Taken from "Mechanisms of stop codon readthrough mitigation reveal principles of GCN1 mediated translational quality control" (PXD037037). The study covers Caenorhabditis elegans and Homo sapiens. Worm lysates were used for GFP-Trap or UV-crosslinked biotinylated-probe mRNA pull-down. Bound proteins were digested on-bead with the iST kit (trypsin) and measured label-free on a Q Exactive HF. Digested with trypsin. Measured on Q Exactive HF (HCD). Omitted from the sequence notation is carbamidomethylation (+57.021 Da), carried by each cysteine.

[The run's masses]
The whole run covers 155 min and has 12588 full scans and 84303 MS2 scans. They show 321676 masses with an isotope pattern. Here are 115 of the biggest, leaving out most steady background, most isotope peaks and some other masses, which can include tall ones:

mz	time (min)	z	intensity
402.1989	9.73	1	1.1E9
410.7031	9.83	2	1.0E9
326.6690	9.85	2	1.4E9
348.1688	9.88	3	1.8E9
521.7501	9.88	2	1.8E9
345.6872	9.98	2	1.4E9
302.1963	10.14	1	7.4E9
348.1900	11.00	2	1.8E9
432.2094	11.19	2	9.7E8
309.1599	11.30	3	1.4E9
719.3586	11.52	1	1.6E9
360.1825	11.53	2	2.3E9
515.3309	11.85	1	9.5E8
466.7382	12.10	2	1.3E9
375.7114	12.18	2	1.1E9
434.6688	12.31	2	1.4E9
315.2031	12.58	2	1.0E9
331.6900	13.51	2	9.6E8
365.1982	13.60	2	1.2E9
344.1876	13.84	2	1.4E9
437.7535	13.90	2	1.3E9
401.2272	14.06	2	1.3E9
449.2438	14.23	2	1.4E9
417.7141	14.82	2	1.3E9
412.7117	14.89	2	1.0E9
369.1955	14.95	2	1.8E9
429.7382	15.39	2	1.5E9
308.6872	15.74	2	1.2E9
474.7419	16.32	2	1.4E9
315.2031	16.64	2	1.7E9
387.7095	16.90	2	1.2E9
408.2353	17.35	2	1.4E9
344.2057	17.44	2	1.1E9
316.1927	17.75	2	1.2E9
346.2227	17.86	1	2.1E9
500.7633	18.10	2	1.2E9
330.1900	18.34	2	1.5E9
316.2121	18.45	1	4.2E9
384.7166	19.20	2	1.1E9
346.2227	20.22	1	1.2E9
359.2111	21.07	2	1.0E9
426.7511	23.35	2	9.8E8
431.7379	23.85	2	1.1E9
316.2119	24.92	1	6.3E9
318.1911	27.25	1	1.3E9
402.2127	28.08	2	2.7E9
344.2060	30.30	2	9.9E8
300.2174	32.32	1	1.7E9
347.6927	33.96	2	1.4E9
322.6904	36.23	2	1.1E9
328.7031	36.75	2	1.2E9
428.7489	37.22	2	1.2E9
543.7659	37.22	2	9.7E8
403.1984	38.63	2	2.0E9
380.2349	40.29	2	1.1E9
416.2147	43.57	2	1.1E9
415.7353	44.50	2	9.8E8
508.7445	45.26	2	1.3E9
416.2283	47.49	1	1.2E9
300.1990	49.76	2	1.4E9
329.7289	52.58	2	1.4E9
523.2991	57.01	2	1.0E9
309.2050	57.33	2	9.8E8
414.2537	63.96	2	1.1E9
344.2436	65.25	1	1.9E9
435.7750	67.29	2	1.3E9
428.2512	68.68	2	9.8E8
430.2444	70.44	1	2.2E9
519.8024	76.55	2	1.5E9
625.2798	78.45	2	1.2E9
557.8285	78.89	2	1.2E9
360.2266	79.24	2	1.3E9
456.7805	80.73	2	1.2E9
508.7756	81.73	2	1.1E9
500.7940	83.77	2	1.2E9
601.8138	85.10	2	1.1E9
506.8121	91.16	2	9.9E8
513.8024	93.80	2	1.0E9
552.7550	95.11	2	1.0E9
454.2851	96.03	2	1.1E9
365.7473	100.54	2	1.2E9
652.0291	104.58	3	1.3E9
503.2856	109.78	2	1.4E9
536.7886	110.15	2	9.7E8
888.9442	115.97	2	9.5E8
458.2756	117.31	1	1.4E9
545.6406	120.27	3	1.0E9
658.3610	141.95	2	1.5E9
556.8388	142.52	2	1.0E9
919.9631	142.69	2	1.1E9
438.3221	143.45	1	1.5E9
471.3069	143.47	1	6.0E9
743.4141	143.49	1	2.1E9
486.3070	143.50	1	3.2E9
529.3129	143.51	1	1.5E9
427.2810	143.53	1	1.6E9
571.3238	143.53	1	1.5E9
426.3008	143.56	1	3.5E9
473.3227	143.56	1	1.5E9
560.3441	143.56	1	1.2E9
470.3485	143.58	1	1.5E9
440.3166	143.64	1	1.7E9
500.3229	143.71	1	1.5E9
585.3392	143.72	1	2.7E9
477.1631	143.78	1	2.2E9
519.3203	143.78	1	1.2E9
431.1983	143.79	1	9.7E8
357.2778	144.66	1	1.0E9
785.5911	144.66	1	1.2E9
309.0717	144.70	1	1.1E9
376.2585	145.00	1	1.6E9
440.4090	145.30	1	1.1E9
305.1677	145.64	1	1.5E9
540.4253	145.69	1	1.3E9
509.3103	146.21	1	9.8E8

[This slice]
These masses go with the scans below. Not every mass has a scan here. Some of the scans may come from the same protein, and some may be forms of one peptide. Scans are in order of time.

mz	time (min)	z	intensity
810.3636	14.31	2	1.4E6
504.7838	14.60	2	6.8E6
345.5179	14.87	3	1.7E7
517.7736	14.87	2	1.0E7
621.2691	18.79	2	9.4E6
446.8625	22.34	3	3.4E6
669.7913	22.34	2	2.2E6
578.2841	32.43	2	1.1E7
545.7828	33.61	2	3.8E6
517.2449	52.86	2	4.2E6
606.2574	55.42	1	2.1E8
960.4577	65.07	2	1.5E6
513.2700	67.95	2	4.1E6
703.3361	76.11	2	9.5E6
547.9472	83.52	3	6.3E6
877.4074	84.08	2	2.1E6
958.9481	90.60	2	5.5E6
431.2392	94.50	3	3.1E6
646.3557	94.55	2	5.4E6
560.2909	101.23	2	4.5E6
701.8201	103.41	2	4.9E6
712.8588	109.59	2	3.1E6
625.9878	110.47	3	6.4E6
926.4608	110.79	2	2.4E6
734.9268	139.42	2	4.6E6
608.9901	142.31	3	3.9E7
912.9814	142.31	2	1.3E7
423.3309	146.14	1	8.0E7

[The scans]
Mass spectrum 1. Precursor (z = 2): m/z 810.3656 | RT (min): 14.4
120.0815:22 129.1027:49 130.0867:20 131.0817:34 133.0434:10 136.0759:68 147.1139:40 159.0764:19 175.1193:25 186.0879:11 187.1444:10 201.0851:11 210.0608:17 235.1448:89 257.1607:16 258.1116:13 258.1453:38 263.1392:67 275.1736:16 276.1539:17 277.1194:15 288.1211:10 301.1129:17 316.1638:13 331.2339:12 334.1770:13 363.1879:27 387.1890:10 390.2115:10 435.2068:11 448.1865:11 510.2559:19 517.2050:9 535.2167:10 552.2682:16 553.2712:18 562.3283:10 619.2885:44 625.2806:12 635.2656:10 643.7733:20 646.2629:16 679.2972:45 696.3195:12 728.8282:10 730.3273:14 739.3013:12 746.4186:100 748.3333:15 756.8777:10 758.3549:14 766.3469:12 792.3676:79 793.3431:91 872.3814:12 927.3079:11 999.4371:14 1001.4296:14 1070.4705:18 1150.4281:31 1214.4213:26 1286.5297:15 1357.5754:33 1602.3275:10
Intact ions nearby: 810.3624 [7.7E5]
Candidate sequences: {"YVASEAHNEP(ox)ACQK": "fair"}
Peak assignments:
* 129.1027 = y1-H2O
* 130.0867 = y1-NH3
* 131.0817 = int. AS-CO
* 133.0434 = immonium C(cam)
* 136.0759 = immonium Y
* 147.1139 = y1
* 159.0764 = int. AS
* 235.1448 = a2
* 257.1607 = y2-H2O
* 258.1453 = y2-NH3
* 263.1392 = b2
* 275.1736 = y2
* 288.1211 = int. ASE
* 316.1638 = b3-H2O
* 334.1770 = b3
* 387.1890 = int. VASE
* 435.2068 = y3
* 619.2885 = y5
* 635.2656 = y11-NH3++
* 643.7733 = y11++
* 679.2972 = y12++
* 728.8282 = y13++
* 730.3273 = y6-H2O
* 748.3333 = y6
* 758.3549 = b7
* 872.3814 = b8
* 999.4371 = y8
* 1001.4296 = b9
* 1070.4705 = y9
* 1286.5297 = y11
* 1357.5754 = y12

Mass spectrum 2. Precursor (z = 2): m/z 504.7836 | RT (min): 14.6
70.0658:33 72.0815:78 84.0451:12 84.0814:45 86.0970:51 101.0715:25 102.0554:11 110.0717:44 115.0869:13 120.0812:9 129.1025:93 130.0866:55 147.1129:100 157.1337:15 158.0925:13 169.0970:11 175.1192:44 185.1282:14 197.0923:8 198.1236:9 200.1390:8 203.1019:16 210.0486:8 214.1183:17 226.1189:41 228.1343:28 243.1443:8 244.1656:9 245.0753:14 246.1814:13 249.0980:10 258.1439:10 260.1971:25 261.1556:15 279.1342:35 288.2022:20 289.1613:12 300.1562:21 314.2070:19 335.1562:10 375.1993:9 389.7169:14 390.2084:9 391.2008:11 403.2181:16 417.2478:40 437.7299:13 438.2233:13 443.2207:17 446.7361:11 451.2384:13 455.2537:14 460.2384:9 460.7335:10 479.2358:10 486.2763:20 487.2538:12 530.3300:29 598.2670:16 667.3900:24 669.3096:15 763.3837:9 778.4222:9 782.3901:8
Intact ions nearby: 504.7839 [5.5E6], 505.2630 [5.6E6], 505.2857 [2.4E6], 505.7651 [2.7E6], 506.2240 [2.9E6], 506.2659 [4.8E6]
Candidate sequences: {"VNQHIGGGVK": "firm"}
Peak assignments:
* 72.0815 = immonium V
* 84.0451 = immonium Q-NH3
* 84.0814 = immonium K-NH3
* 86.0970 = immonium L/I
* 101.0715 = immonium Q
* 110.0717 = immonium H
* 129.1025 = y1-H2O
* 130.0866 = y1-NH3
* 147.1129 = y1
* 197.0923 = b2-NH3
* 214.1183 = b2
* 246.1814 = y2
* 389.7169 = y8-NH3++
* 417.2478 = y5
* 446.7361 = y9-NH3++
* 451.2384 = a4
* 455.2537 = y9++
* 479.2358 = b4
* 530.3300 = y6
* 667.3900 = y7
* 763.3837 = b8
* 778.4222 = y8-NH3
Probable co-eluting peptide: AGVLAGHDNR, 2+, precursor 505.26. Ions: y1 175.1192, b3 228.1343, y2 289.1613, y5 598.2670, y6 669.3096, y7 782.3901

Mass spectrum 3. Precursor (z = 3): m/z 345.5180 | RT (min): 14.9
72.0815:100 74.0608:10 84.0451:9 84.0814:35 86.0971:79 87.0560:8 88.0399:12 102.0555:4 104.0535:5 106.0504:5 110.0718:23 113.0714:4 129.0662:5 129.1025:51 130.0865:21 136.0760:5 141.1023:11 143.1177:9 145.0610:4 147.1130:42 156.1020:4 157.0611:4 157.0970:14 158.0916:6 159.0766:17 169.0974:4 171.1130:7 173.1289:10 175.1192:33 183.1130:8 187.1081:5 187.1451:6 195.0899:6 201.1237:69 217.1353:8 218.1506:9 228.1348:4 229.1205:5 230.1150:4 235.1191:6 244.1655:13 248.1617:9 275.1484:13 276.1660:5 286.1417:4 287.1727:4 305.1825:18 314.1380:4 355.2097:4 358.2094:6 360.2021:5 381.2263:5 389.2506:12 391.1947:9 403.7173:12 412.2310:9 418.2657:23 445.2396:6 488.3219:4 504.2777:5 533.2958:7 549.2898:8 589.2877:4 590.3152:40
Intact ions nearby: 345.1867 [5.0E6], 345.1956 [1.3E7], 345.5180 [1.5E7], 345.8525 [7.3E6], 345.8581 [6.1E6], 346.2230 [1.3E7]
Candidate sequences: {"DLSGLHGHAK": "firm"}
Peak assignments:
* 74.0608 = y1++
* 84.0814 = immonium K-NH3
* 86.0971 = immonium L/I
* 88.0399 = a1
* 110.0718 = immonium H
* 129.1025 = y1-H2O
* 130.0865 = y1-NH3
* 147.1130 = y1
* 201.1237 = a2
* 218.1506 = y2
* 229.1205 = b2
* 275.1484 = y5++
* 355.2097 = y3
* 360.2021 = y7++
* 403.7173 = y8++
* 412.2310 = y4
* 549.2898 = y5

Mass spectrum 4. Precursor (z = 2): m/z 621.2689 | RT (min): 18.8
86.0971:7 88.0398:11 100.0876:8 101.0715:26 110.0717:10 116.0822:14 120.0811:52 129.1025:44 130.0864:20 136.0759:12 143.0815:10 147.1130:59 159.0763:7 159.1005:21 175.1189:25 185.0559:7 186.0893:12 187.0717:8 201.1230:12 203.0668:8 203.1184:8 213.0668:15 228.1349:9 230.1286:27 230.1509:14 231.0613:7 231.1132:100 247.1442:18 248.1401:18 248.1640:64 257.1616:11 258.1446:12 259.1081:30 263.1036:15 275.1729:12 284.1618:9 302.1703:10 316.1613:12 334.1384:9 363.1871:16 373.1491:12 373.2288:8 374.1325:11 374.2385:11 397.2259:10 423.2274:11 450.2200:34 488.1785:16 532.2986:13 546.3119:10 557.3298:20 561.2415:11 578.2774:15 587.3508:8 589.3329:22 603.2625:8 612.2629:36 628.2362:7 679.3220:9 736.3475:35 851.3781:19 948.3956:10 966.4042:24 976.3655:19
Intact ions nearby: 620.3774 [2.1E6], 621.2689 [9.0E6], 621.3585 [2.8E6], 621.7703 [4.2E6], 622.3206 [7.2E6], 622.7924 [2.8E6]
Candidate sequences: {"QFDDGTQSDTK": "firm"}
Peak assignments:
* 88.0398 = immonium D
* 101.0715 = a1
* 120.0811 = immonium F
* 129.1025 = y1-H2O
* 130.0864 = y1-NH3
* 147.1130 = y1
* 159.0763 = int. GT
* 185.0559 = int. SD-H2O
* 203.0668 = int. SD
* 230.1509 = y2-H2O
* 231.0613 = int. DD
* 248.1401 = a2
* 248.1640 = y2
* 259.1081 = b2-NH3
* 263.1036 = int. FD
* 363.1871 = y3
* 373.1491 = b3-H2O
* 374.1325 = b3-NH3
* 450.2200 = y4
* 488.1785 = b4-H2O
* 578.2774 = y5
* 612.2629 = parent-H2O++
* 679.3220 = y6
* 736.3475 = y7
* 851.3781 = y8
* 948.3956 = y9-H2O
* 966.4042 = y9
* 976.3655 = b9-H2O

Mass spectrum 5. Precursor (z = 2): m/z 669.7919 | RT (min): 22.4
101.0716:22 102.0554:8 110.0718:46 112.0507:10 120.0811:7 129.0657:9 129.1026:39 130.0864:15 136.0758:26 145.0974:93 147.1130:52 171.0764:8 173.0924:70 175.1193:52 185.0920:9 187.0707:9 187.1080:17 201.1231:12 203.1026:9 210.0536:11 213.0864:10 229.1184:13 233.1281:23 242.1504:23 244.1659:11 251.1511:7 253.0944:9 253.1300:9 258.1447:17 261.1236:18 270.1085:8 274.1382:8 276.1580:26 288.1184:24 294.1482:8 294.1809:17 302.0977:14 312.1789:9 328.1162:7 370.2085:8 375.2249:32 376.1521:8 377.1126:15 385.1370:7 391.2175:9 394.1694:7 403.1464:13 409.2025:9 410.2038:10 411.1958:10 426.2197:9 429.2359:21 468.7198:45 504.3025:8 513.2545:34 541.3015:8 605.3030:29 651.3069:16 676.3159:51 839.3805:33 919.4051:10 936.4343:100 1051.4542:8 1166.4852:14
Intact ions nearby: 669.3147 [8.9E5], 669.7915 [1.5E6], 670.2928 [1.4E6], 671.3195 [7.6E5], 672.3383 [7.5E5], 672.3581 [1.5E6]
Candidate sequences: {"TADDPYYSNHR": "firm"}
Peak assignments:
* 110.0718 = immonium H
* 136.0758 = immonium Y
* 145.0974 = a2
* 173.0924 = b2
* 175.1193 = y1
* 185.0920 = int. DP-CO
* 187.0707 = int. AD
* 213.0864 = int. DP
* 233.1281 = int. PY-CO
* 261.1236 = int. PY
* 270.1085 = b3-H2O
* 288.1184 = b3
* 302.0977 = int. ADD
* 312.1789 = y2
* 328.1162 = int. DDP
* 376.1521 = int. DPY
* 385.1370 = b4-H2O
* 403.1464 = b4
* 426.2197 = y3
* 468.7198 = y7++
* 513.2545 = y4
* 676.3159 = y5
* 839.3805 = y6
* 919.4051 = y7-NH3
* 936.4343 = y7
* 1051.4542 = y8
* 1166.4852 = y9

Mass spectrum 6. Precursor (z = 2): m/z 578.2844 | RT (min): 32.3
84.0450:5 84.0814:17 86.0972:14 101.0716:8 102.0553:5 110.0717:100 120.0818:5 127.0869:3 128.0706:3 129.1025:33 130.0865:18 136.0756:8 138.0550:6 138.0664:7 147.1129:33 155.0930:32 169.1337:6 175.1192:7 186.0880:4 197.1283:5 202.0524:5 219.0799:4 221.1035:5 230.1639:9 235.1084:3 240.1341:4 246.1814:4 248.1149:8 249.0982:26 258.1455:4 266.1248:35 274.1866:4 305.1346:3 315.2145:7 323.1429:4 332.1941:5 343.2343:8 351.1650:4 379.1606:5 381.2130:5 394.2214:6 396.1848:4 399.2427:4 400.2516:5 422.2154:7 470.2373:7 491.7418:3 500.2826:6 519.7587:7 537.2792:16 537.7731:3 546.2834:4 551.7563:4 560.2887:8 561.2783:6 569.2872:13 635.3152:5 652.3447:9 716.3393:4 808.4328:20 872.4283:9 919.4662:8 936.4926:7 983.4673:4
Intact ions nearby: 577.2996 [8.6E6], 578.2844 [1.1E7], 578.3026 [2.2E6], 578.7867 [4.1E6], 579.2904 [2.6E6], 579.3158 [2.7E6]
Candidate sequences: no reliable match

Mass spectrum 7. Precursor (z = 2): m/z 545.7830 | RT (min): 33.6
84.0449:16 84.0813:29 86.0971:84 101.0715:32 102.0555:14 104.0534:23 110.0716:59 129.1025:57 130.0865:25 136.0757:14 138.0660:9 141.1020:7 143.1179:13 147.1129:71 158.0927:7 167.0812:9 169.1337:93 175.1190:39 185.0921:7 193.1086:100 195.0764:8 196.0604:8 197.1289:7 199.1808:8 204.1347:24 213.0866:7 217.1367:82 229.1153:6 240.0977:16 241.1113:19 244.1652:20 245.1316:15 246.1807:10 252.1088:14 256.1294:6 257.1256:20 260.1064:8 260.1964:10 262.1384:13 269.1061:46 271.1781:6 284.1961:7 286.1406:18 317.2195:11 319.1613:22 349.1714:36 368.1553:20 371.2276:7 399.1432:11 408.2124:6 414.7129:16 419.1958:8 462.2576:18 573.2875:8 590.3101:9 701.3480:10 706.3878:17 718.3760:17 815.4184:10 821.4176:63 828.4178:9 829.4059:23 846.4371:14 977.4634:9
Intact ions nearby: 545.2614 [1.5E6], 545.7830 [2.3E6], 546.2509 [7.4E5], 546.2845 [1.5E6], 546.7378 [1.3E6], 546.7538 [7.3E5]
Candidate sequences: {"LMQQQISDK": "firm"}
Peak assignments:
* 84.0449 = immonium Q-NH3
* 84.0813 = immonium K-NH3
* 86.0971 = immonium L/I
* 101.0715 = immonium Q
* 104.0534 = immonium M
* 129.1025 = y1-H2O
* 130.0865 = y1-NH3
* 147.1129 = y1
* 217.1367 = a2
* 245.1316 = b2
* 262.1384 = y2
* 349.1714 = y3
* 414.7129 = y7-H2O++
* 462.2576 = y4
* 573.2875 = y5-NH3
* 590.3101 = y5
* 701.3480 = y6-NH3
* 718.3760 = y6
* 828.4178 = y7-H2O
* 829.4059 = y7-NH3
* 846.4371 = y7
* 977.4634 = y8

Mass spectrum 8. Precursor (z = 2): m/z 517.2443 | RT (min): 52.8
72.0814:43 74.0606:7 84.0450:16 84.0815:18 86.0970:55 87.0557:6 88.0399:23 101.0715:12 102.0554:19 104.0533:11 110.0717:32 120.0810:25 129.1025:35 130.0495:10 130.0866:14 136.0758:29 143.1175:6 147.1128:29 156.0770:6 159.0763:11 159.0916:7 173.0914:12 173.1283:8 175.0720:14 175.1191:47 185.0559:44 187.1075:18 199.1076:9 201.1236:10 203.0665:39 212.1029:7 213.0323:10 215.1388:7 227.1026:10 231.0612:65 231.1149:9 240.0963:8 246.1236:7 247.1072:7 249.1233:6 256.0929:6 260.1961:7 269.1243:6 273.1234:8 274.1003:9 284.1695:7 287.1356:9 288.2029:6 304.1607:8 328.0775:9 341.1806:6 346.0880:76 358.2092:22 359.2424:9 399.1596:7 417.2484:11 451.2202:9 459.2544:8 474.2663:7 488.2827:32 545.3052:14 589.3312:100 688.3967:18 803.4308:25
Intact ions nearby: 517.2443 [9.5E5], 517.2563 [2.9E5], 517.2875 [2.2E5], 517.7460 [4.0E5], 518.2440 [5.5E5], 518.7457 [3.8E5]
Candidate sequences: {"DDDVTALER": "firm"}
Peak assignments:
* 72.0814 = immonium V
* 74.0606 = immonium T
* 84.0450 = immonium E-H2O
* 86.0970 = immonium L/I
* 88.0399 = a1
* 102.0554 = immonium E
* 173.0914 = int. TA
* 173.1283 = int. VT-CO
* 175.1191 = y1
* 201.1236 = int. VT
* 203.0665 = a2
* 231.0612 = b2
* 287.1356 = y2-NH3
* 304.1607 = y2
* 328.0775 = b3-H2O
* 346.0880 = b3
* 417.2484 = y3
* 451.2202 = y8-NH3++
* 488.2827 = y4
* 589.3312 = y5
* 688.3967 = y6
* 803.4308 = y7

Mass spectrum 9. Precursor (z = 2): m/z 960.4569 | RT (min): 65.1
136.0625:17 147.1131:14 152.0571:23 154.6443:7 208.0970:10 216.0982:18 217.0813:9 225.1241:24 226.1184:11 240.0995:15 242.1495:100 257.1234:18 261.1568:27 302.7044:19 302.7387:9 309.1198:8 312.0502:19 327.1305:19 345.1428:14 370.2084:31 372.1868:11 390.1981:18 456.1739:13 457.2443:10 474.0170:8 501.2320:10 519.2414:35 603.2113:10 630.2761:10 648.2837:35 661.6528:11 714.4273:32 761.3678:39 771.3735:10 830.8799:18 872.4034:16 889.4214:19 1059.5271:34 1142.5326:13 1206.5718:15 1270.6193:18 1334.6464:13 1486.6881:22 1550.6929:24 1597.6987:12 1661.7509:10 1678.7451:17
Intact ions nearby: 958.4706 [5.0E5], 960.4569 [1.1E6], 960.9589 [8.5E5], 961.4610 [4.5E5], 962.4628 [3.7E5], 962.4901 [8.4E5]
Candidate sequences: {"LQQSEQM(ox)VAQLEEENK": "firm"}
Peak assignments:
* 147.1131 = y1
* 216.0982 = int. QS
* 217.0813 = int. SE
* 225.1241 = b2-NH3
* 242.1495 = b2
* 257.1234 = int. QQ
* 261.1568 = y2
* 327.1305 = int. QSE-H2O
* 345.1428 = int. QSE
* 370.2084 = b3
* 372.1868 = y3-H2O
* 390.1981 = y3
* 457.2443 = b4
* 501.2320 = y4-H2O
* 519.2414 = y4
* 630.2761 = y5-H2O
* 648.2837 = y5
* 761.3678 = y6
* 830.8799 = y14-H2O++
* 872.4034 = y7-NH3
* 889.4214 = y7
* 1059.5271 = y9
* 1142.5326 = b10-NH3
* 1206.5718 = y10
* 1270.6193 = y11-CH4SO
* 1334.6464 = y11
* 1550.6929 = y13
* 1661.7509 = y14-NH3
* 1678.7451 = y14

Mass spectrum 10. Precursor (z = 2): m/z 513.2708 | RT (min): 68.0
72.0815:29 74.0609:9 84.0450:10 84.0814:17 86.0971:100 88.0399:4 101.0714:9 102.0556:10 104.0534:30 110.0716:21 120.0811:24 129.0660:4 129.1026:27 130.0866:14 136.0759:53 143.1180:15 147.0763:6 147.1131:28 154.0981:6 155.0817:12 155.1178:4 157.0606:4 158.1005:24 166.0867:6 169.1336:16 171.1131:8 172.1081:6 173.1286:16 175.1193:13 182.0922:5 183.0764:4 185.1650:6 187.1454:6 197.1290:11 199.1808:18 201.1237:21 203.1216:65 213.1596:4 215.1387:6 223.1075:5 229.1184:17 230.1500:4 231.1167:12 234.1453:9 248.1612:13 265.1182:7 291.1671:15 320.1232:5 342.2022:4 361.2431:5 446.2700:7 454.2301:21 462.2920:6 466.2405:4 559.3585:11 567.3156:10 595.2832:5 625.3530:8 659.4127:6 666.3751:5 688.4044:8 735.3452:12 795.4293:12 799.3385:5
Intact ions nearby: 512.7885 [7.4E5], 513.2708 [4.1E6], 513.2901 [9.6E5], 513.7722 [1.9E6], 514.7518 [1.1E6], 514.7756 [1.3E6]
Candidate sequences: {"MVEVIYGSK": "firm"}
Peak assignments:
* 72.0815 = immonium V
* 84.0450 = immonium E-H2O
* 84.0814 = immonium K-NH3
* 86.0971 = immonium L/I
* 102.0556 = immonium E
* 104.0534 = immonium M
* 129.1026 = y1-H2O
* 130.0866 = y1-NH3
* 136.0759 = immonium Y
* 147.1131 = y1
* 185.1650 = int. VI-CO
* 201.1237 = int. VE-CO
* 203.1216 = a2
* 213.1596 = int. VI
* 229.1184 = int. VE
* 231.1167 = b2
* 234.1453 = y2
* 291.1671 = y3
* 342.2022 = int. EVI
* 454.2301 = y4
* 567.3156 = y5
* 795.4293 = y7

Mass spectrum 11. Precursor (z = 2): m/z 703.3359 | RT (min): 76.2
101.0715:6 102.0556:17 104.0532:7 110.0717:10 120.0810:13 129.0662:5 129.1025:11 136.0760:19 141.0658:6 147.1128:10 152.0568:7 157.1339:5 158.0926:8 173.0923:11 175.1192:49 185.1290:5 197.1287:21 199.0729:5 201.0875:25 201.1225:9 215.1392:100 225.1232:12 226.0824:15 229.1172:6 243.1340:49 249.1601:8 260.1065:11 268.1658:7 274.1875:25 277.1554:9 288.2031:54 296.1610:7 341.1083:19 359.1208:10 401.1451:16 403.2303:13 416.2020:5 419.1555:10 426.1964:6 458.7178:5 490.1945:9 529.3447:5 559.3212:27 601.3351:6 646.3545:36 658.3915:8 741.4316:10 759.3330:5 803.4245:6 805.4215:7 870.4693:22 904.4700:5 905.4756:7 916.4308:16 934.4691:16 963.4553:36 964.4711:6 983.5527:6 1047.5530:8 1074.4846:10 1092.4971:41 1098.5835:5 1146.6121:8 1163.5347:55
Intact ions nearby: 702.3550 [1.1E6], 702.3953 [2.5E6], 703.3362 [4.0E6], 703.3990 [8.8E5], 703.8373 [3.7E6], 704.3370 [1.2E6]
Candidate sequences: {"ENDIEM(ox)EQLIR": "firm"}
Peak assignments:
* 101.0715 = immonium Q
* 102.0556 = a1
* 104.0532 = immonium M
* 158.0926 = y1-NH3
* 175.1192 = y1
* 226.0824 = b2-H2O
* 288.2031 = y2
* 341.1083 = b3-H2O
* 359.1208 = b3
* 529.3447 = y4
* 658.3915 = y5
* 741.4316 = y6-CH4SO
* 805.4215 = y6
* 870.4693 = y7-CH4SO
* 934.4691 = y7
* 983.5527 = y8-CH4SO
* 1047.5530 = y8
* 1098.5835 = y9-CH4SO

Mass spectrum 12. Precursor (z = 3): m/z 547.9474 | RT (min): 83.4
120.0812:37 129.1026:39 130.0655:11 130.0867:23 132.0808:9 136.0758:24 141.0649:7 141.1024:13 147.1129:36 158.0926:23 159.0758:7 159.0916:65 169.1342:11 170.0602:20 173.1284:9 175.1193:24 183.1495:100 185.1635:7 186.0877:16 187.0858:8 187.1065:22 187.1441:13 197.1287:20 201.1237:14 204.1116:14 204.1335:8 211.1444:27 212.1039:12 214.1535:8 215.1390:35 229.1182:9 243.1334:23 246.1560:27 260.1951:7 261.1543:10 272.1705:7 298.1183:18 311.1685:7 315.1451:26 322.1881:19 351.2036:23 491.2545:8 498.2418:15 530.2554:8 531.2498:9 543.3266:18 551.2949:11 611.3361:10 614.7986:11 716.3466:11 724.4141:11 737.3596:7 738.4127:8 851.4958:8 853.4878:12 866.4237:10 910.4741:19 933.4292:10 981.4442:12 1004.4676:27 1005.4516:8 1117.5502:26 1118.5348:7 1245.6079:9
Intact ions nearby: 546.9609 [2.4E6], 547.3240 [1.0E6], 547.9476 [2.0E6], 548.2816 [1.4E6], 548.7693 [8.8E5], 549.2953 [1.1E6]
Candidate sequences: {"PIWQIAEEREENK": "firm"}
Peak assignments:
* 129.1026 = y1-H2O
* 130.0867 = y1-NH3
* 147.1129 = y1
* 159.0916 = immonium W
* 183.1495 = a2
* 211.1444 = b2
* 261.1543 = y2
* 614.7986 = y10-NH3++
* 716.3466 = y11++
* 933.4292 = y7
* 1004.4676 = y8
* 1117.5502 = y9
* 1245.6079 = y10

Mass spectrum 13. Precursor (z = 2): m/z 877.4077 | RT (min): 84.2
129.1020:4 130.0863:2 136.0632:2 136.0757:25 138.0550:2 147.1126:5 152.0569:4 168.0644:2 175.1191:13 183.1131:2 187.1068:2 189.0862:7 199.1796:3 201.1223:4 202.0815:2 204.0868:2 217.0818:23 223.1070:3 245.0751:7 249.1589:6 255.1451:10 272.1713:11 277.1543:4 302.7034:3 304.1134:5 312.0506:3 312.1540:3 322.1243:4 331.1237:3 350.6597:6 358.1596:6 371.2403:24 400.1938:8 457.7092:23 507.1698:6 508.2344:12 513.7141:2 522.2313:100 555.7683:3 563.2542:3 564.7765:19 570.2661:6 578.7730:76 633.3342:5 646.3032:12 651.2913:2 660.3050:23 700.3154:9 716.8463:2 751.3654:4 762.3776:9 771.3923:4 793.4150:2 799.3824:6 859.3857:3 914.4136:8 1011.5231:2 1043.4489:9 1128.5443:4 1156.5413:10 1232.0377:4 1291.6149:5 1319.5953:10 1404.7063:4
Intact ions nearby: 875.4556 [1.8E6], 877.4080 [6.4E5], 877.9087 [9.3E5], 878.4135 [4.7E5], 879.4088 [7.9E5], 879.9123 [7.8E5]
Candidate sequences: {"NREYHVDELYISES": "firm"}
Peak assignments:
* 136.0757 = immonium Y
* 183.1131 = int. IS-H2O
* 201.1223 = int. IS
* 217.0818 = y2-H2O
* 245.0751 = int. DE
* 249.1589 = int. LY-CO
* 277.1543 = int. LY
* 304.1134 = y3-H2O
* 322.1243 = y3
* 358.1596 = int. DEL
* 400.1938 = b3
* 457.7092 = b7++
* 513.7141 = b8-NH3++
* 522.2313 = b8++
* 563.2542 = b4
* 578.7730 = b9++
* 660.3050 = b10++
* 700.3154 = b5
* 716.8463 = b11++
* 771.3923 = a6
* 799.3824 = b6
* 914.4136 = b7
* 1043.4489 = b8
* 1128.5443 = a9
* 1156.5413 = b9
* 1319.5953 = b10

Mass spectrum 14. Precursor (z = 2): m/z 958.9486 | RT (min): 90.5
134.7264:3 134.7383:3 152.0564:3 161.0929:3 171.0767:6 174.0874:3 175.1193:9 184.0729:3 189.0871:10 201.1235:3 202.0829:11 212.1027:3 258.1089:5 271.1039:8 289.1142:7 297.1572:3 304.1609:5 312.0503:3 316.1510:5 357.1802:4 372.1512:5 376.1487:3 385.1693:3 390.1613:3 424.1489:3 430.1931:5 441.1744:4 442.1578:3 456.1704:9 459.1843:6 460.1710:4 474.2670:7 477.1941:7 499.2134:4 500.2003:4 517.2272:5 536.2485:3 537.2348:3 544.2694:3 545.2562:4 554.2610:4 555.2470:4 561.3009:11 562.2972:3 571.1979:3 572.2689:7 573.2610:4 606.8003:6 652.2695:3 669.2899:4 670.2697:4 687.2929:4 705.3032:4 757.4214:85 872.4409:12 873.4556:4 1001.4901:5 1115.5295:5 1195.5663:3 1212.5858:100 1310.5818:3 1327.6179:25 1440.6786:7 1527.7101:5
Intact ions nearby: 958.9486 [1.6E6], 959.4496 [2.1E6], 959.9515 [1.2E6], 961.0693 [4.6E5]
Candidate sequences: {"TSSNSLDPNEDPVSGLER": "firm"}
Peak assignments:
* 161.0929 = a2
* 171.0767 = b2-H2O
* 174.0874 = int. SN-CO
* 175.1193 = y1
* 184.0729 = int. SN-H2O
* 189.0871 = b2
* 201.1235 = int. SL
* 202.0829 = int. SN
* 212.1027 = int. PN
* 258.1089 = b3-H2O
* 271.1039 = int. SSN-H2O
* 289.1142 = int. SSN
* 304.1609 = y2
* 316.1510 = int. SLD
* 372.1512 = b4-H2O
* 376.1487 = int. SSNS
* 390.1613 = b4
* 430.1931 = int. NSLD
* 456.1704 = int. DPNE
* 459.1843 = b5-H2O
* 460.1710 = b5-NH3
* 474.2670 = y4
* 477.1941 = b5
* 544.2694 = y5-NH3
* 561.3009 = y5
* 572.2689 = b6-H2O
* 606.8003 = y11++
* 687.2929 = b7-H2O
* 705.3032 = b7
* 757.4214 = y7
* 872.4409 = y8
* 1001.4901 = y9
* 1115.5295 = y10
* 1195.5663 = y11-NH3
* 1212.5858 = y11
* 1310.5818 = y12-NH3
* 1327.6179 = y12
* 1440.6786 = y13
* 1527.7101 = y14

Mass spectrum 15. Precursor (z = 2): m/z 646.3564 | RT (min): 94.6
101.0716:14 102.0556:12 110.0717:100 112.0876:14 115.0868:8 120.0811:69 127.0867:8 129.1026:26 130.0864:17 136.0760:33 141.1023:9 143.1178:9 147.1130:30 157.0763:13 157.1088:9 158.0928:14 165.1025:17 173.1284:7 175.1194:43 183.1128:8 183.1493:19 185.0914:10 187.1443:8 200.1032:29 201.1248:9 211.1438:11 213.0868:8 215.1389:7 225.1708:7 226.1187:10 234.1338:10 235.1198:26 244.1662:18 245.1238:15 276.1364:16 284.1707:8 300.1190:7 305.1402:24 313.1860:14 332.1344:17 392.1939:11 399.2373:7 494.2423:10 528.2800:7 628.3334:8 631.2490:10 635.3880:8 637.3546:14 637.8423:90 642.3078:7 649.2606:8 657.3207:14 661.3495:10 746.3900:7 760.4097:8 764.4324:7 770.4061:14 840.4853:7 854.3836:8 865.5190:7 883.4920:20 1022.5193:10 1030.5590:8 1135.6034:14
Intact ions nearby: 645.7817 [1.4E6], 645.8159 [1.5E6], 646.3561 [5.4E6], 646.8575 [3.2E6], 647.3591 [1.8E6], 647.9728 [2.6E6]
Candidate sequences: {"RLEEELLFSR": "firm"}
Peak assignments:
* 102.0556 = immonium E
* 112.0876 = immonium R-NH3
* 120.0811 = immonium F
* 157.1088 = y1-H2O
* 158.0928 = y1-NH3
* 175.1194 = y1
* 245.1238 = y2-NH3
* 392.1939 = y3-NH3
* 399.2373 = b3
* 528.2800 = b4
* 635.3880 = y5
* 637.3546 = parent-H2O++
* 637.8423 = parent-NH3++
* 657.3207 = b5
* 764.4324 = y6
* 770.4061 = b6
* 883.4920 = b7
* 1022.5193 = y8
* 1030.5590 = b8
* 1135.6034 = y9

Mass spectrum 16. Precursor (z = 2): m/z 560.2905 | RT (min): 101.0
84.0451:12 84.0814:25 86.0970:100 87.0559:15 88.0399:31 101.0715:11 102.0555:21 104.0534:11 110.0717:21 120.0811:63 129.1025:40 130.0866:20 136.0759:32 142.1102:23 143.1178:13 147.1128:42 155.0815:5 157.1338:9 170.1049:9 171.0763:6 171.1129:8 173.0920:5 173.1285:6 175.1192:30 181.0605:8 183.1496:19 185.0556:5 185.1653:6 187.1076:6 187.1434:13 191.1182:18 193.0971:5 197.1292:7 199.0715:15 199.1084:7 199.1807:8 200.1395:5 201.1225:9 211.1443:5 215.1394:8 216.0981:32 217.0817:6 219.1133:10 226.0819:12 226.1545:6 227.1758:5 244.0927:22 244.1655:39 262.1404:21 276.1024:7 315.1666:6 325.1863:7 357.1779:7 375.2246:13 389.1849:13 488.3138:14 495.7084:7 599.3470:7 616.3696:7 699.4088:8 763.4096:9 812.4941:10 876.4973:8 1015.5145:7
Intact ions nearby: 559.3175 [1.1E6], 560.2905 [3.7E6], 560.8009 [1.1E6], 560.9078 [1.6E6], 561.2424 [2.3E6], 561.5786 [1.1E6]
Candidate sequences: {"NELM(ox)QLLDK": "firm"}
Peak assignments:
* 84.0451 = immonium E-H2O
* 84.0814 = immonium K-NH3
* 86.0970 = immonium L/I
* 87.0559 = a1
* 88.0399 = immonium D
* 101.0715 = immonium Q
* 102.0555 = immonium E
* 104.0534 = immonium M
* 129.1025 = y1-H2O
* 130.0866 = y1-NH3
* 147.1128 = y1
* 216.0981 = a2
* 226.0819 = b2-H2O
* 244.0927 = b2
* 262.1404 = y2
* 357.1779 = b3
* 375.2246 = y3
* 389.1849 = int. LM(ox)Q
* 488.3138 = y4
* 599.3470 = y5-NH3
* 616.3696 = y5
* 699.4088 = y6-CH4SO
* 763.4096 = y6
* 812.4941 = y7-CH4SO
* 876.4973 = y7

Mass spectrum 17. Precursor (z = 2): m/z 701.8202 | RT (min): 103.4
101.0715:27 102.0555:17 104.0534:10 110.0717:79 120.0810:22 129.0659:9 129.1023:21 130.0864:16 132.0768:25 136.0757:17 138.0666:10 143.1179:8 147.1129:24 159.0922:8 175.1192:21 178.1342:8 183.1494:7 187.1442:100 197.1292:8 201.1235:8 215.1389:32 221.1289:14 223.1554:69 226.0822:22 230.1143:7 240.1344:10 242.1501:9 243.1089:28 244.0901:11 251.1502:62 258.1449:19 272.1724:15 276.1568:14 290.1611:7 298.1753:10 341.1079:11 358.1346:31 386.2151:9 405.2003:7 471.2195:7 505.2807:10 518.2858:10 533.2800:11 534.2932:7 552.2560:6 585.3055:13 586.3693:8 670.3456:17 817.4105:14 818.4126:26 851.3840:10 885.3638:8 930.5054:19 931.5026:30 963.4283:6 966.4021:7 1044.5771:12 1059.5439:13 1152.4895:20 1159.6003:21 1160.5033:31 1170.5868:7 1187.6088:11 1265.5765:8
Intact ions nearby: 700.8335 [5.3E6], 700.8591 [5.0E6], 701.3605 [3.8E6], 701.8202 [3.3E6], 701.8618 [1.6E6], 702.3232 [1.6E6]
Candidate sequences: {"HLWDMSDLEEK": "firm"}
Peak assignments:
* 102.0555 = immonium E
* 104.0534 = immonium M
* 110.0717 = immonium H
* 129.1023 = y1-H2O
* 130.0864 = y1-NH3
* 147.1129 = y1
* 159.0922 = immonium W
* 223.1554 = a2
* 251.1502 = b2
* 258.1449 = y2-H2O
* 276.1568 = y2
* 405.2003 = y3
* 518.2858 = y4
* 552.2560 = b4
* 851.3840 = y7
* 885.3638 = b7
* 966.4021 = y8
* 1152.4895 = y9
* 1265.5765 = y10
Probable co-eluting peptide: NQDILFHFNPR, 2+, precursor 700.86. Ions: y1 175.1192, b2 243.1089, y2 272.1724, b3 358.1346, y3 386.2151, b4 471.2195, y5 670.3456, y6 817.4105

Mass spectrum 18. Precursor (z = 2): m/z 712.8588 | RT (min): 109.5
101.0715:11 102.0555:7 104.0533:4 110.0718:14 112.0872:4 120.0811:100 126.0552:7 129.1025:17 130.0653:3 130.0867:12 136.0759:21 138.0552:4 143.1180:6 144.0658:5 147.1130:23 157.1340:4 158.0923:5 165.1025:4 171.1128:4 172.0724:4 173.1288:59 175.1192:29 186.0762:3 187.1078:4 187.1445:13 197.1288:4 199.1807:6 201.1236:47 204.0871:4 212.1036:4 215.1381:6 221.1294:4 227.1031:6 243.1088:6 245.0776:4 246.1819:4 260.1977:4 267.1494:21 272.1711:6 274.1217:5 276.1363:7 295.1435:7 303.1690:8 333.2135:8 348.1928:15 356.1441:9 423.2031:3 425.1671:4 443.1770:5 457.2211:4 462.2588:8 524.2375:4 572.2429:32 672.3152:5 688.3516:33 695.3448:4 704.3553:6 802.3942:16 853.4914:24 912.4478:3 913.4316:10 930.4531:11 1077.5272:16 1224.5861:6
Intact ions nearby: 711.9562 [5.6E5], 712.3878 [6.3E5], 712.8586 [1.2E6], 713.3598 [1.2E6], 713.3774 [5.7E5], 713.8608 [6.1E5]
Candidate sequences: {"SLFFQNPEESVK": "firm"}
Peak assignments:
* 101.0715 = immonium Q
* 102.0555 = immonium E
* 120.0811 = immonium F
* 129.1025 = y1-H2O
* 130.0867 = y1-NH3
* 147.1130 = y1
* 173.1288 = a2
* 187.1078 = int. SV
* 201.1236 = b2
* 212.1036 = int. NP
* 227.1031 = int. PE
* 243.1088 = int. QN
* 246.1819 = y2
* 267.1494 = int. FF-CO
* 276.1363 = int. FQ
* 295.1435 = int. FF
* 333.2135 = y3
* 348.1928 = b3
* 356.1441 = int. PEE
* 423.2031 = int. FFQ
* 443.1770 = int. PEES
* 457.2211 = y8-NH3++
* 462.2588 = y4
* 688.3516 = y6
* 802.3942 = y7
* 912.4478 = y8-H2O
* 913.4316 = y8-NH3
* 930.4531 = y8
* 1077.5272 = y9
* 1224.5861 = y10

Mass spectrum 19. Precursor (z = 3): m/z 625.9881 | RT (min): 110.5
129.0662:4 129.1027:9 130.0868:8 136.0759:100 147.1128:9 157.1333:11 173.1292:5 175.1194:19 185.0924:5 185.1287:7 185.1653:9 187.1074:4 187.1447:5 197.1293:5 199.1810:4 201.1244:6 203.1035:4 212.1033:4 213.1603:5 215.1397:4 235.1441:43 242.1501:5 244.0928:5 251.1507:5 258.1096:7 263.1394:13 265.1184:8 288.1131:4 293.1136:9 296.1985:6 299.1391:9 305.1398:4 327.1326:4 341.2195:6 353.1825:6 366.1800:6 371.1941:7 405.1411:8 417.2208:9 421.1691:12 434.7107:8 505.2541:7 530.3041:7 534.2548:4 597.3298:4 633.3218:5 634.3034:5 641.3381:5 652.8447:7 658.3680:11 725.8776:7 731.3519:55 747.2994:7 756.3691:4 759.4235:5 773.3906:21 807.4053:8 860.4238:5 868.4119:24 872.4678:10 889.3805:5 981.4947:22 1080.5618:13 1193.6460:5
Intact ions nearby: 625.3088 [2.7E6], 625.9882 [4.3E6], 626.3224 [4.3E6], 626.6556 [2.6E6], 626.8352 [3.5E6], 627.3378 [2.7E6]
Candidate sequences: {"VYYEQLVLHPEAQMR": "firm"}
Peak assignments:
* 136.0759 = immonium Y
* 175.1194 = y1
* 185.1653 = int. LV-CO
* 213.1603 = int. LV
* 235.1441 = a2
* 242.1501 = int. QL
* 251.1507 = int. LH
* 258.1096 = int. EQ
* 263.1394 = b2
* 265.1184 = int. YE-CO
* 293.1136 = int. YE
* 299.1391 = int. YY-CO
* 327.1326 = int. YY
* 341.2195 = int. QLV
* 353.1825 = int. EQL-H2O
* 366.1800 = y6++
* 371.1941 = int. EQL
* 421.1691 = int. YEQ
* 434.7107 = y7++
* 505.2541 = y4
* 534.2548 = int. YEQL
* 597.3298 = y10++
* 634.3034 = y5
* 652.8447 = y11-NH3++
* 725.8776 = y12++
* 731.3519 = y6
* 807.4053 = y13++
* 868.4119 = y7
* 981.4947 = y8
* 1080.5618 = y9
* 1193.6460 = y10
Probable co-eluting peptide: M(ox)EQINDAALVDQLQNR, 3+, precursor 625.31. Ions: y3 417.2208, y4 530.3041, y5 658.3680, b6 747.2994, y6 773.3906

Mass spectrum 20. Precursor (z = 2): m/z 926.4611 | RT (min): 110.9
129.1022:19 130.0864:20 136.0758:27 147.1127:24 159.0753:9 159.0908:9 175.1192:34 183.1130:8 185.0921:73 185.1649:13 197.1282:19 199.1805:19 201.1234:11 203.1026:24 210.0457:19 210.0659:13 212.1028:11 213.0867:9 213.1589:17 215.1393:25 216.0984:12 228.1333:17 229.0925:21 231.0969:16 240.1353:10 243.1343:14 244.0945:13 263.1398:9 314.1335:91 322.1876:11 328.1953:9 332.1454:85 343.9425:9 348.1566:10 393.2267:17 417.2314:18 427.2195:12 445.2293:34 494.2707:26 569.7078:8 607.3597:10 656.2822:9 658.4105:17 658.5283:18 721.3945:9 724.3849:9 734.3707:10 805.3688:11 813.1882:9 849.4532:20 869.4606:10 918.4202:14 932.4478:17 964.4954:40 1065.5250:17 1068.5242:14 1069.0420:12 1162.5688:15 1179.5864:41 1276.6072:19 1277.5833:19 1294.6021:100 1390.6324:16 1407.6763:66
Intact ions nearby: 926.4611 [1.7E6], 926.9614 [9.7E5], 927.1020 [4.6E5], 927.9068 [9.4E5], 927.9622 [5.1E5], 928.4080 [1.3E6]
Candidate sequences: {"TTEIIDNTDQNLTAFR": "firm"}
Peak assignments:
* 175.1192 = y1
* 185.0921 = b2-H2O
* 197.1282 = int. LT-H2O
* 203.1026 = b2
* 213.0867 = int. TE-H2O
* 215.1393 = int. LT
* 216.0984 = int. NT
* 228.1333 = int. NL
* 231.0969 = int. TE
* 243.1343 = int. EI
* 244.0945 = int. DQ
* 314.1335 = b3-H2O
* 322.1876 = y2
* 332.1454 = b3
* 393.2267 = y3
* 417.2314 = a4
* 427.2195 = b4-H2O
* 445.2293 = b4
* 494.2707 = y4
* 607.3597 = y5
* 721.3945 = y6
* 849.4532 = y7
* 964.4954 = y8
* 1065.5250 = y9
* 1162.5688 = y10-NH3
* 1179.5864 = y10
* 1276.6072 = y11-H2O
* 1277.5833 = y11-NH3
* 1294.6021 = y11
* 1390.6324 = y12-NH3
* 1407.6763 = y12

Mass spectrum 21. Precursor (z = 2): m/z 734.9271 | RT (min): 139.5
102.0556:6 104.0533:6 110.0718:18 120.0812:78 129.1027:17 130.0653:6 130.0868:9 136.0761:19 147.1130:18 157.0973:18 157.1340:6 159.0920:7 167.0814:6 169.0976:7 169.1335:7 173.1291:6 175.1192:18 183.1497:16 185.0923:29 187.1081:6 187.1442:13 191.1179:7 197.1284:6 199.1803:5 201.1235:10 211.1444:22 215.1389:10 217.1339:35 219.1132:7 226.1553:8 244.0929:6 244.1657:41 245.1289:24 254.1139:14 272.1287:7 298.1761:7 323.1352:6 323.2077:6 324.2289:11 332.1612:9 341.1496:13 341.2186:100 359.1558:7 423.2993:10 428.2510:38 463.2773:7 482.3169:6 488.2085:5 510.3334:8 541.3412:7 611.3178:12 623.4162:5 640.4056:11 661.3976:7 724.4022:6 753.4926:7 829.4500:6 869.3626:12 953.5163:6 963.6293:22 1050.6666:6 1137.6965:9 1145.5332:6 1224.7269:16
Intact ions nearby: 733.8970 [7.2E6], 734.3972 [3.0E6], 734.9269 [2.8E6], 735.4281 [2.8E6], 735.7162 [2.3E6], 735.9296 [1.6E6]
Candidate sequences: {"FPSSSPLIVISPPK": "firm"}
Peak assignments:
* 120.0812 = immonium F
* 129.1027 = y1-H2O
* 130.0868 = y1-NH3
* 147.1130 = y1
* 157.0973 = int. PS-CO
* 167.0814 = int. PS-H2O
* 173.1291 = int. IS-CO
* 183.1497 = int. PL-CO
* 185.0923 = int. PS
* 201.1235 = int. IS
* 211.1444 = int. PL
* 217.1339 = a2
* 226.1553 = y2-H2O
* 244.1657 = y2
* 245.1289 = b2
* 298.1761 = int. SPL
* 323.2077 = y3-H2O
* 324.2289 = int. PLI
* 332.1612 = b3
* 341.2186 = y3
* 359.1558 = int. PSSS
* 423.2993 = int. PLIV
* 428.2510 = y4
* 482.3169 = y9++
* 488.2085 = b5-H2O
* 541.3412 = y5
* 623.4162 = int. PLIVIS
* 640.4056 = y6
* 661.3976 = y13++
* 753.4926 = y7
* 829.4500 = b8
* 963.6293 = y9
* 1050.6666 = y10
* 1137.6965 = y11
* 1224.7269 = y12

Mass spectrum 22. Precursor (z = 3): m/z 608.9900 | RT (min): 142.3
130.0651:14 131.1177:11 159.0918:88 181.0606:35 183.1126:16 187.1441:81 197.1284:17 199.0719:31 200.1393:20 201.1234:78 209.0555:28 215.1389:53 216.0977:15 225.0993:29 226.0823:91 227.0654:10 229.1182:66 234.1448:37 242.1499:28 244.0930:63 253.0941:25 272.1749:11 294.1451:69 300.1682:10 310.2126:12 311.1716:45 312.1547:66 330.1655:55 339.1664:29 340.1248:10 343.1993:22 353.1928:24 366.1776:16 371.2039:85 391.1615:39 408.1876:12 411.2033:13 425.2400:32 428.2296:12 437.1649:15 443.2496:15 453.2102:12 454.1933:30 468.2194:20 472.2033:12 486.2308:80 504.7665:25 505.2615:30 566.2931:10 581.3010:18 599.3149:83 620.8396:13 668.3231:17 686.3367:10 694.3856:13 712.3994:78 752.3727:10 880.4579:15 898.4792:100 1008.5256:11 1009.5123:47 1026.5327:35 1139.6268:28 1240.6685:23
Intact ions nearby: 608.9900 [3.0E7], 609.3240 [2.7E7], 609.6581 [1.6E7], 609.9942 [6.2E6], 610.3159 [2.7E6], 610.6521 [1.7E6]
Candidate sequences: {"ENIDITLQWLIDHSK": "firm"}
Peak assignments:
* 159.0918 = immonium W
* 187.1441 = int. IT-CO
* 197.1284 = int. IT-H2O
* 201.1234 = int. ID-CO
* 215.1389 = int. IT
* 216.0977 = a2
* 225.0993 = int. HS
* 226.0823 = b2-H2O
* 227.0654 = b2-NH3
* 229.1182 = int. ID
* 234.1448 = y2
* 242.1499 = int. LQ
* 244.0930 = b2
* 253.0941 = int. DH
* 272.1749 = int. WL-CO
* 300.1682 = int. WL
* 312.1547 = int. DIT-H2O
* 330.1655 = int. DIT
* 339.1664 = b3-H2O
* 340.1248 = int. DHS
* 343.1993 = int. TLQ
* 353.1928 = y3-H2O
* 366.1776 = int. IDH
* 371.2039 = y3
* 428.2296 = int. LQW
* 443.2496 = int. IDIT
* 453.2102 = int. IDHS
* 454.1933 = b4-H2O
* 468.2194 = y4-H2O
* 472.2033 = b4
* 486.2308 = y4
* 504.7665 = y8-H2O++
* 505.2615 = y8-NH3++
* 581.3010 = y5-H2O
* 599.3149 = y5
* 620.8396 = y10++
* 668.3231 = b6-H2O
* 686.3367 = b6
* 694.3856 = y6-H2O
* 712.3994 = y6
* 898.4792 = y7
* 1008.5256 = y8-H2O
* 1009.5123 = y8-NH3
* 1026.5327 = y8
* 1139.6268 = y9
* 1240.6685 = y10

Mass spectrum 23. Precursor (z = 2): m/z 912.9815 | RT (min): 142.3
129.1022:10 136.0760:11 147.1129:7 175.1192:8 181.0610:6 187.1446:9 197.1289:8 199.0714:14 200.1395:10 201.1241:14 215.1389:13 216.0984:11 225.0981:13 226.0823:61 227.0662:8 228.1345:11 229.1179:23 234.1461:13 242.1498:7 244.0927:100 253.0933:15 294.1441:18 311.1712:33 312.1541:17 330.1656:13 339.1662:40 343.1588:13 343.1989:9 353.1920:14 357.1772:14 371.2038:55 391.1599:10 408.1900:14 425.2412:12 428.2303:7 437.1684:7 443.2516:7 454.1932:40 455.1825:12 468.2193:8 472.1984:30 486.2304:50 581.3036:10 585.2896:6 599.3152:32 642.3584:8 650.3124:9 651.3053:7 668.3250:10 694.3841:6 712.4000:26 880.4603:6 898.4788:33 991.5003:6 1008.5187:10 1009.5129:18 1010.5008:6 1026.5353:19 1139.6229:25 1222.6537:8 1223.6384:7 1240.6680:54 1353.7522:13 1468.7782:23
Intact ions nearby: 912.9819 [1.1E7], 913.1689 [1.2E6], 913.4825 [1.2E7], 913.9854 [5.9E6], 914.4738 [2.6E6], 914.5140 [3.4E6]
The same neutral mass as scan 22, at another charge and at about the same time. The peaks in common include scan 22's y3, y4, y5, y6, y7, y8, y9 and y10.
Candidate sequences: {"ENIDITLQWLIDHSK": "firm"}
Peak assignments:
* 129.1022 = y1-H2O
* 147.1129 = y1
* 187.1446 = int. IT-CO
* 197.1289 = int. IT-H2O
* 200.1395 = int. NI-CO
* 201.1241 = int. ID-CO
* 215.1389 = int. IT
* 216.0984 = a2
* 225.0981 = int. HS
* 226.0823 = b2-H2O
* 227.0662 = b2-NH3
* 228.1345 = int. NI
* 229.1179 = int. ID
* 234.1461 = y2
* 242.1498 = int. LQ
* 244.0927 = b2
* 253.0933 = int. DH
* 312.1541 = int. DIT-H2O
* 330.1656 = int. DIT
* 339.1662 = b3-H2O
* 343.1588 = int. NID
* 343.1989 = int. TLQ
* 353.1920 = y3-H2O
* 357.1772 = b3
* 371.2038 = y3
* 428.2303 = int. LQW
* 443.2516 = int. IDIT
* 454.1932 = b4-H2O
* 455.1825 = b4-NH3
* 468.2193 = y4-H2O
* 486.2304 = y4
* 581.3036 = y5-H2O
* 585.2896 = b5
* 599.3152 = y5
* 668.3250 = b6-H2O
* 694.3841 = y6-H2O
* 712.4000 = y6
* 880.4603 = y7-H2O
* 898.4788 = y7
* 1008.5187 = y8-H2O
* 1009.5129 = y8-NH3
* 1026.5353 = y8
* 1139.6229 = y9
* 1222.6537 = y10-H2O
* 1223.6384 = y10-NH3
* 1240.6680 = y10
* 1353.7522 = y11
* 1468.7782 = y12

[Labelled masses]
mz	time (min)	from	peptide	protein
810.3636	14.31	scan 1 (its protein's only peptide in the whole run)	YVASEAHNEP(ox)ACQK (uncertain)	col-76, if the peptide is right (rests on one peptide)
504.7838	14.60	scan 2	VNQHIGGGVK	mrpl-2
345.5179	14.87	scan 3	DLSGLHGHAK	mrpl-2
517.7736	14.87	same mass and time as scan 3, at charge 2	DLSGLHGHAK	mrpl-2
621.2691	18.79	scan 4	QFDDGTQSDTK	klc-2
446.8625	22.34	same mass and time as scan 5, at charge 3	TADDPYYSNHR	tpst-1
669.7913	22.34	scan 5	TADDPYYSNHR	tpst-1
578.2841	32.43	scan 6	not assigned	-
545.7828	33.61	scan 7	LMQQQISDK	let-858
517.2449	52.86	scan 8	DDDVTALER	nlp-36
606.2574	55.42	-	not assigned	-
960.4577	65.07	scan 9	LQQSEQM(ox)VAQLEEENK	klc-2
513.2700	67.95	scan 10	MVEVIYGSK	ech-8
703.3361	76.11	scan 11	ENDIEM(ox)EQLIR	ech-8
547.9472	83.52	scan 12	PIWQIAEEREENK	klc-2
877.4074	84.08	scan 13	NREYHVDELYISES	clh-6
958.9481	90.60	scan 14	TSSNSLDPNEDPVSGLER	clh-6
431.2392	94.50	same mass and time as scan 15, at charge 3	RLEEELLFSR	clh-6
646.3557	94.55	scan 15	RLEEELLFSR	clh-6
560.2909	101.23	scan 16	NELM(ox)QLLDK	arl-8
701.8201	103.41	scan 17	HLWDMSDLEEK	mrpl-2
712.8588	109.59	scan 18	SLFFQNPEESVK	clh-6
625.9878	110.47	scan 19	VYYEQLVLHPEAQMR	tpst-1
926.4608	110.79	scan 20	TTEIIDNTDQNLTAFR	let-858
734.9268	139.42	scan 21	FPSSSPLIVISPPK	C38H2.3
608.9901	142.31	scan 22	ENIDITLQWLIDHSK	arl-8
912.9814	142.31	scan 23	ENIDITLQWLIDHSK	arl-8
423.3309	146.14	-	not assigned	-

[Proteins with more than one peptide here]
- Scans 2, 3 and 17: 3 peptides of Large ribosomal subunit protein uL2 C-terminal domain-containing protein (mrpl-2, O45110). These scans cover residues 38-48, 74-83 and 296-305 of its 321 residues.
- Scans 4, 9 and 12: 3 peptides of Kinesin light chain (klc-2, P46822). These scans cover residues 115-130, 140-150 and 418-430 of its 540 residues.
- Scans 5 and 19: 2 peptides of Protein-tyrosine sulfotransferase A (tpst-1, O77081). These scans cover residues 26-36 and 237-251 of its 380 residues.
- Scans 7 and 20: 2 peptides of Pre-mRNA-splicing factor CWC22 homolog (let-858, Q17336). These scans cover residues 172-180 and 472-487 of its 897 residues.
- Scans 10 and 11: 2 peptides of Enoyl-CoA Hydratase (ech-8, O17761). These scans cover residues 186-194 and 318-328 of its 437 residues.
- Scans 13, 14, 15 and 18: 4 peptides of Chloride channel protein (clh-6, G5EC75). These scans cover residues 9-26, 42-51, 448-459 and 783-796 of its 796 residues.
- Scans 16, 22 and 23: 2 peptides of ADP-ribosylation factor-like protein 8B (arl-8, G5EDC6). These scans cover residues 109-117 and 168-182 of its 185 residues.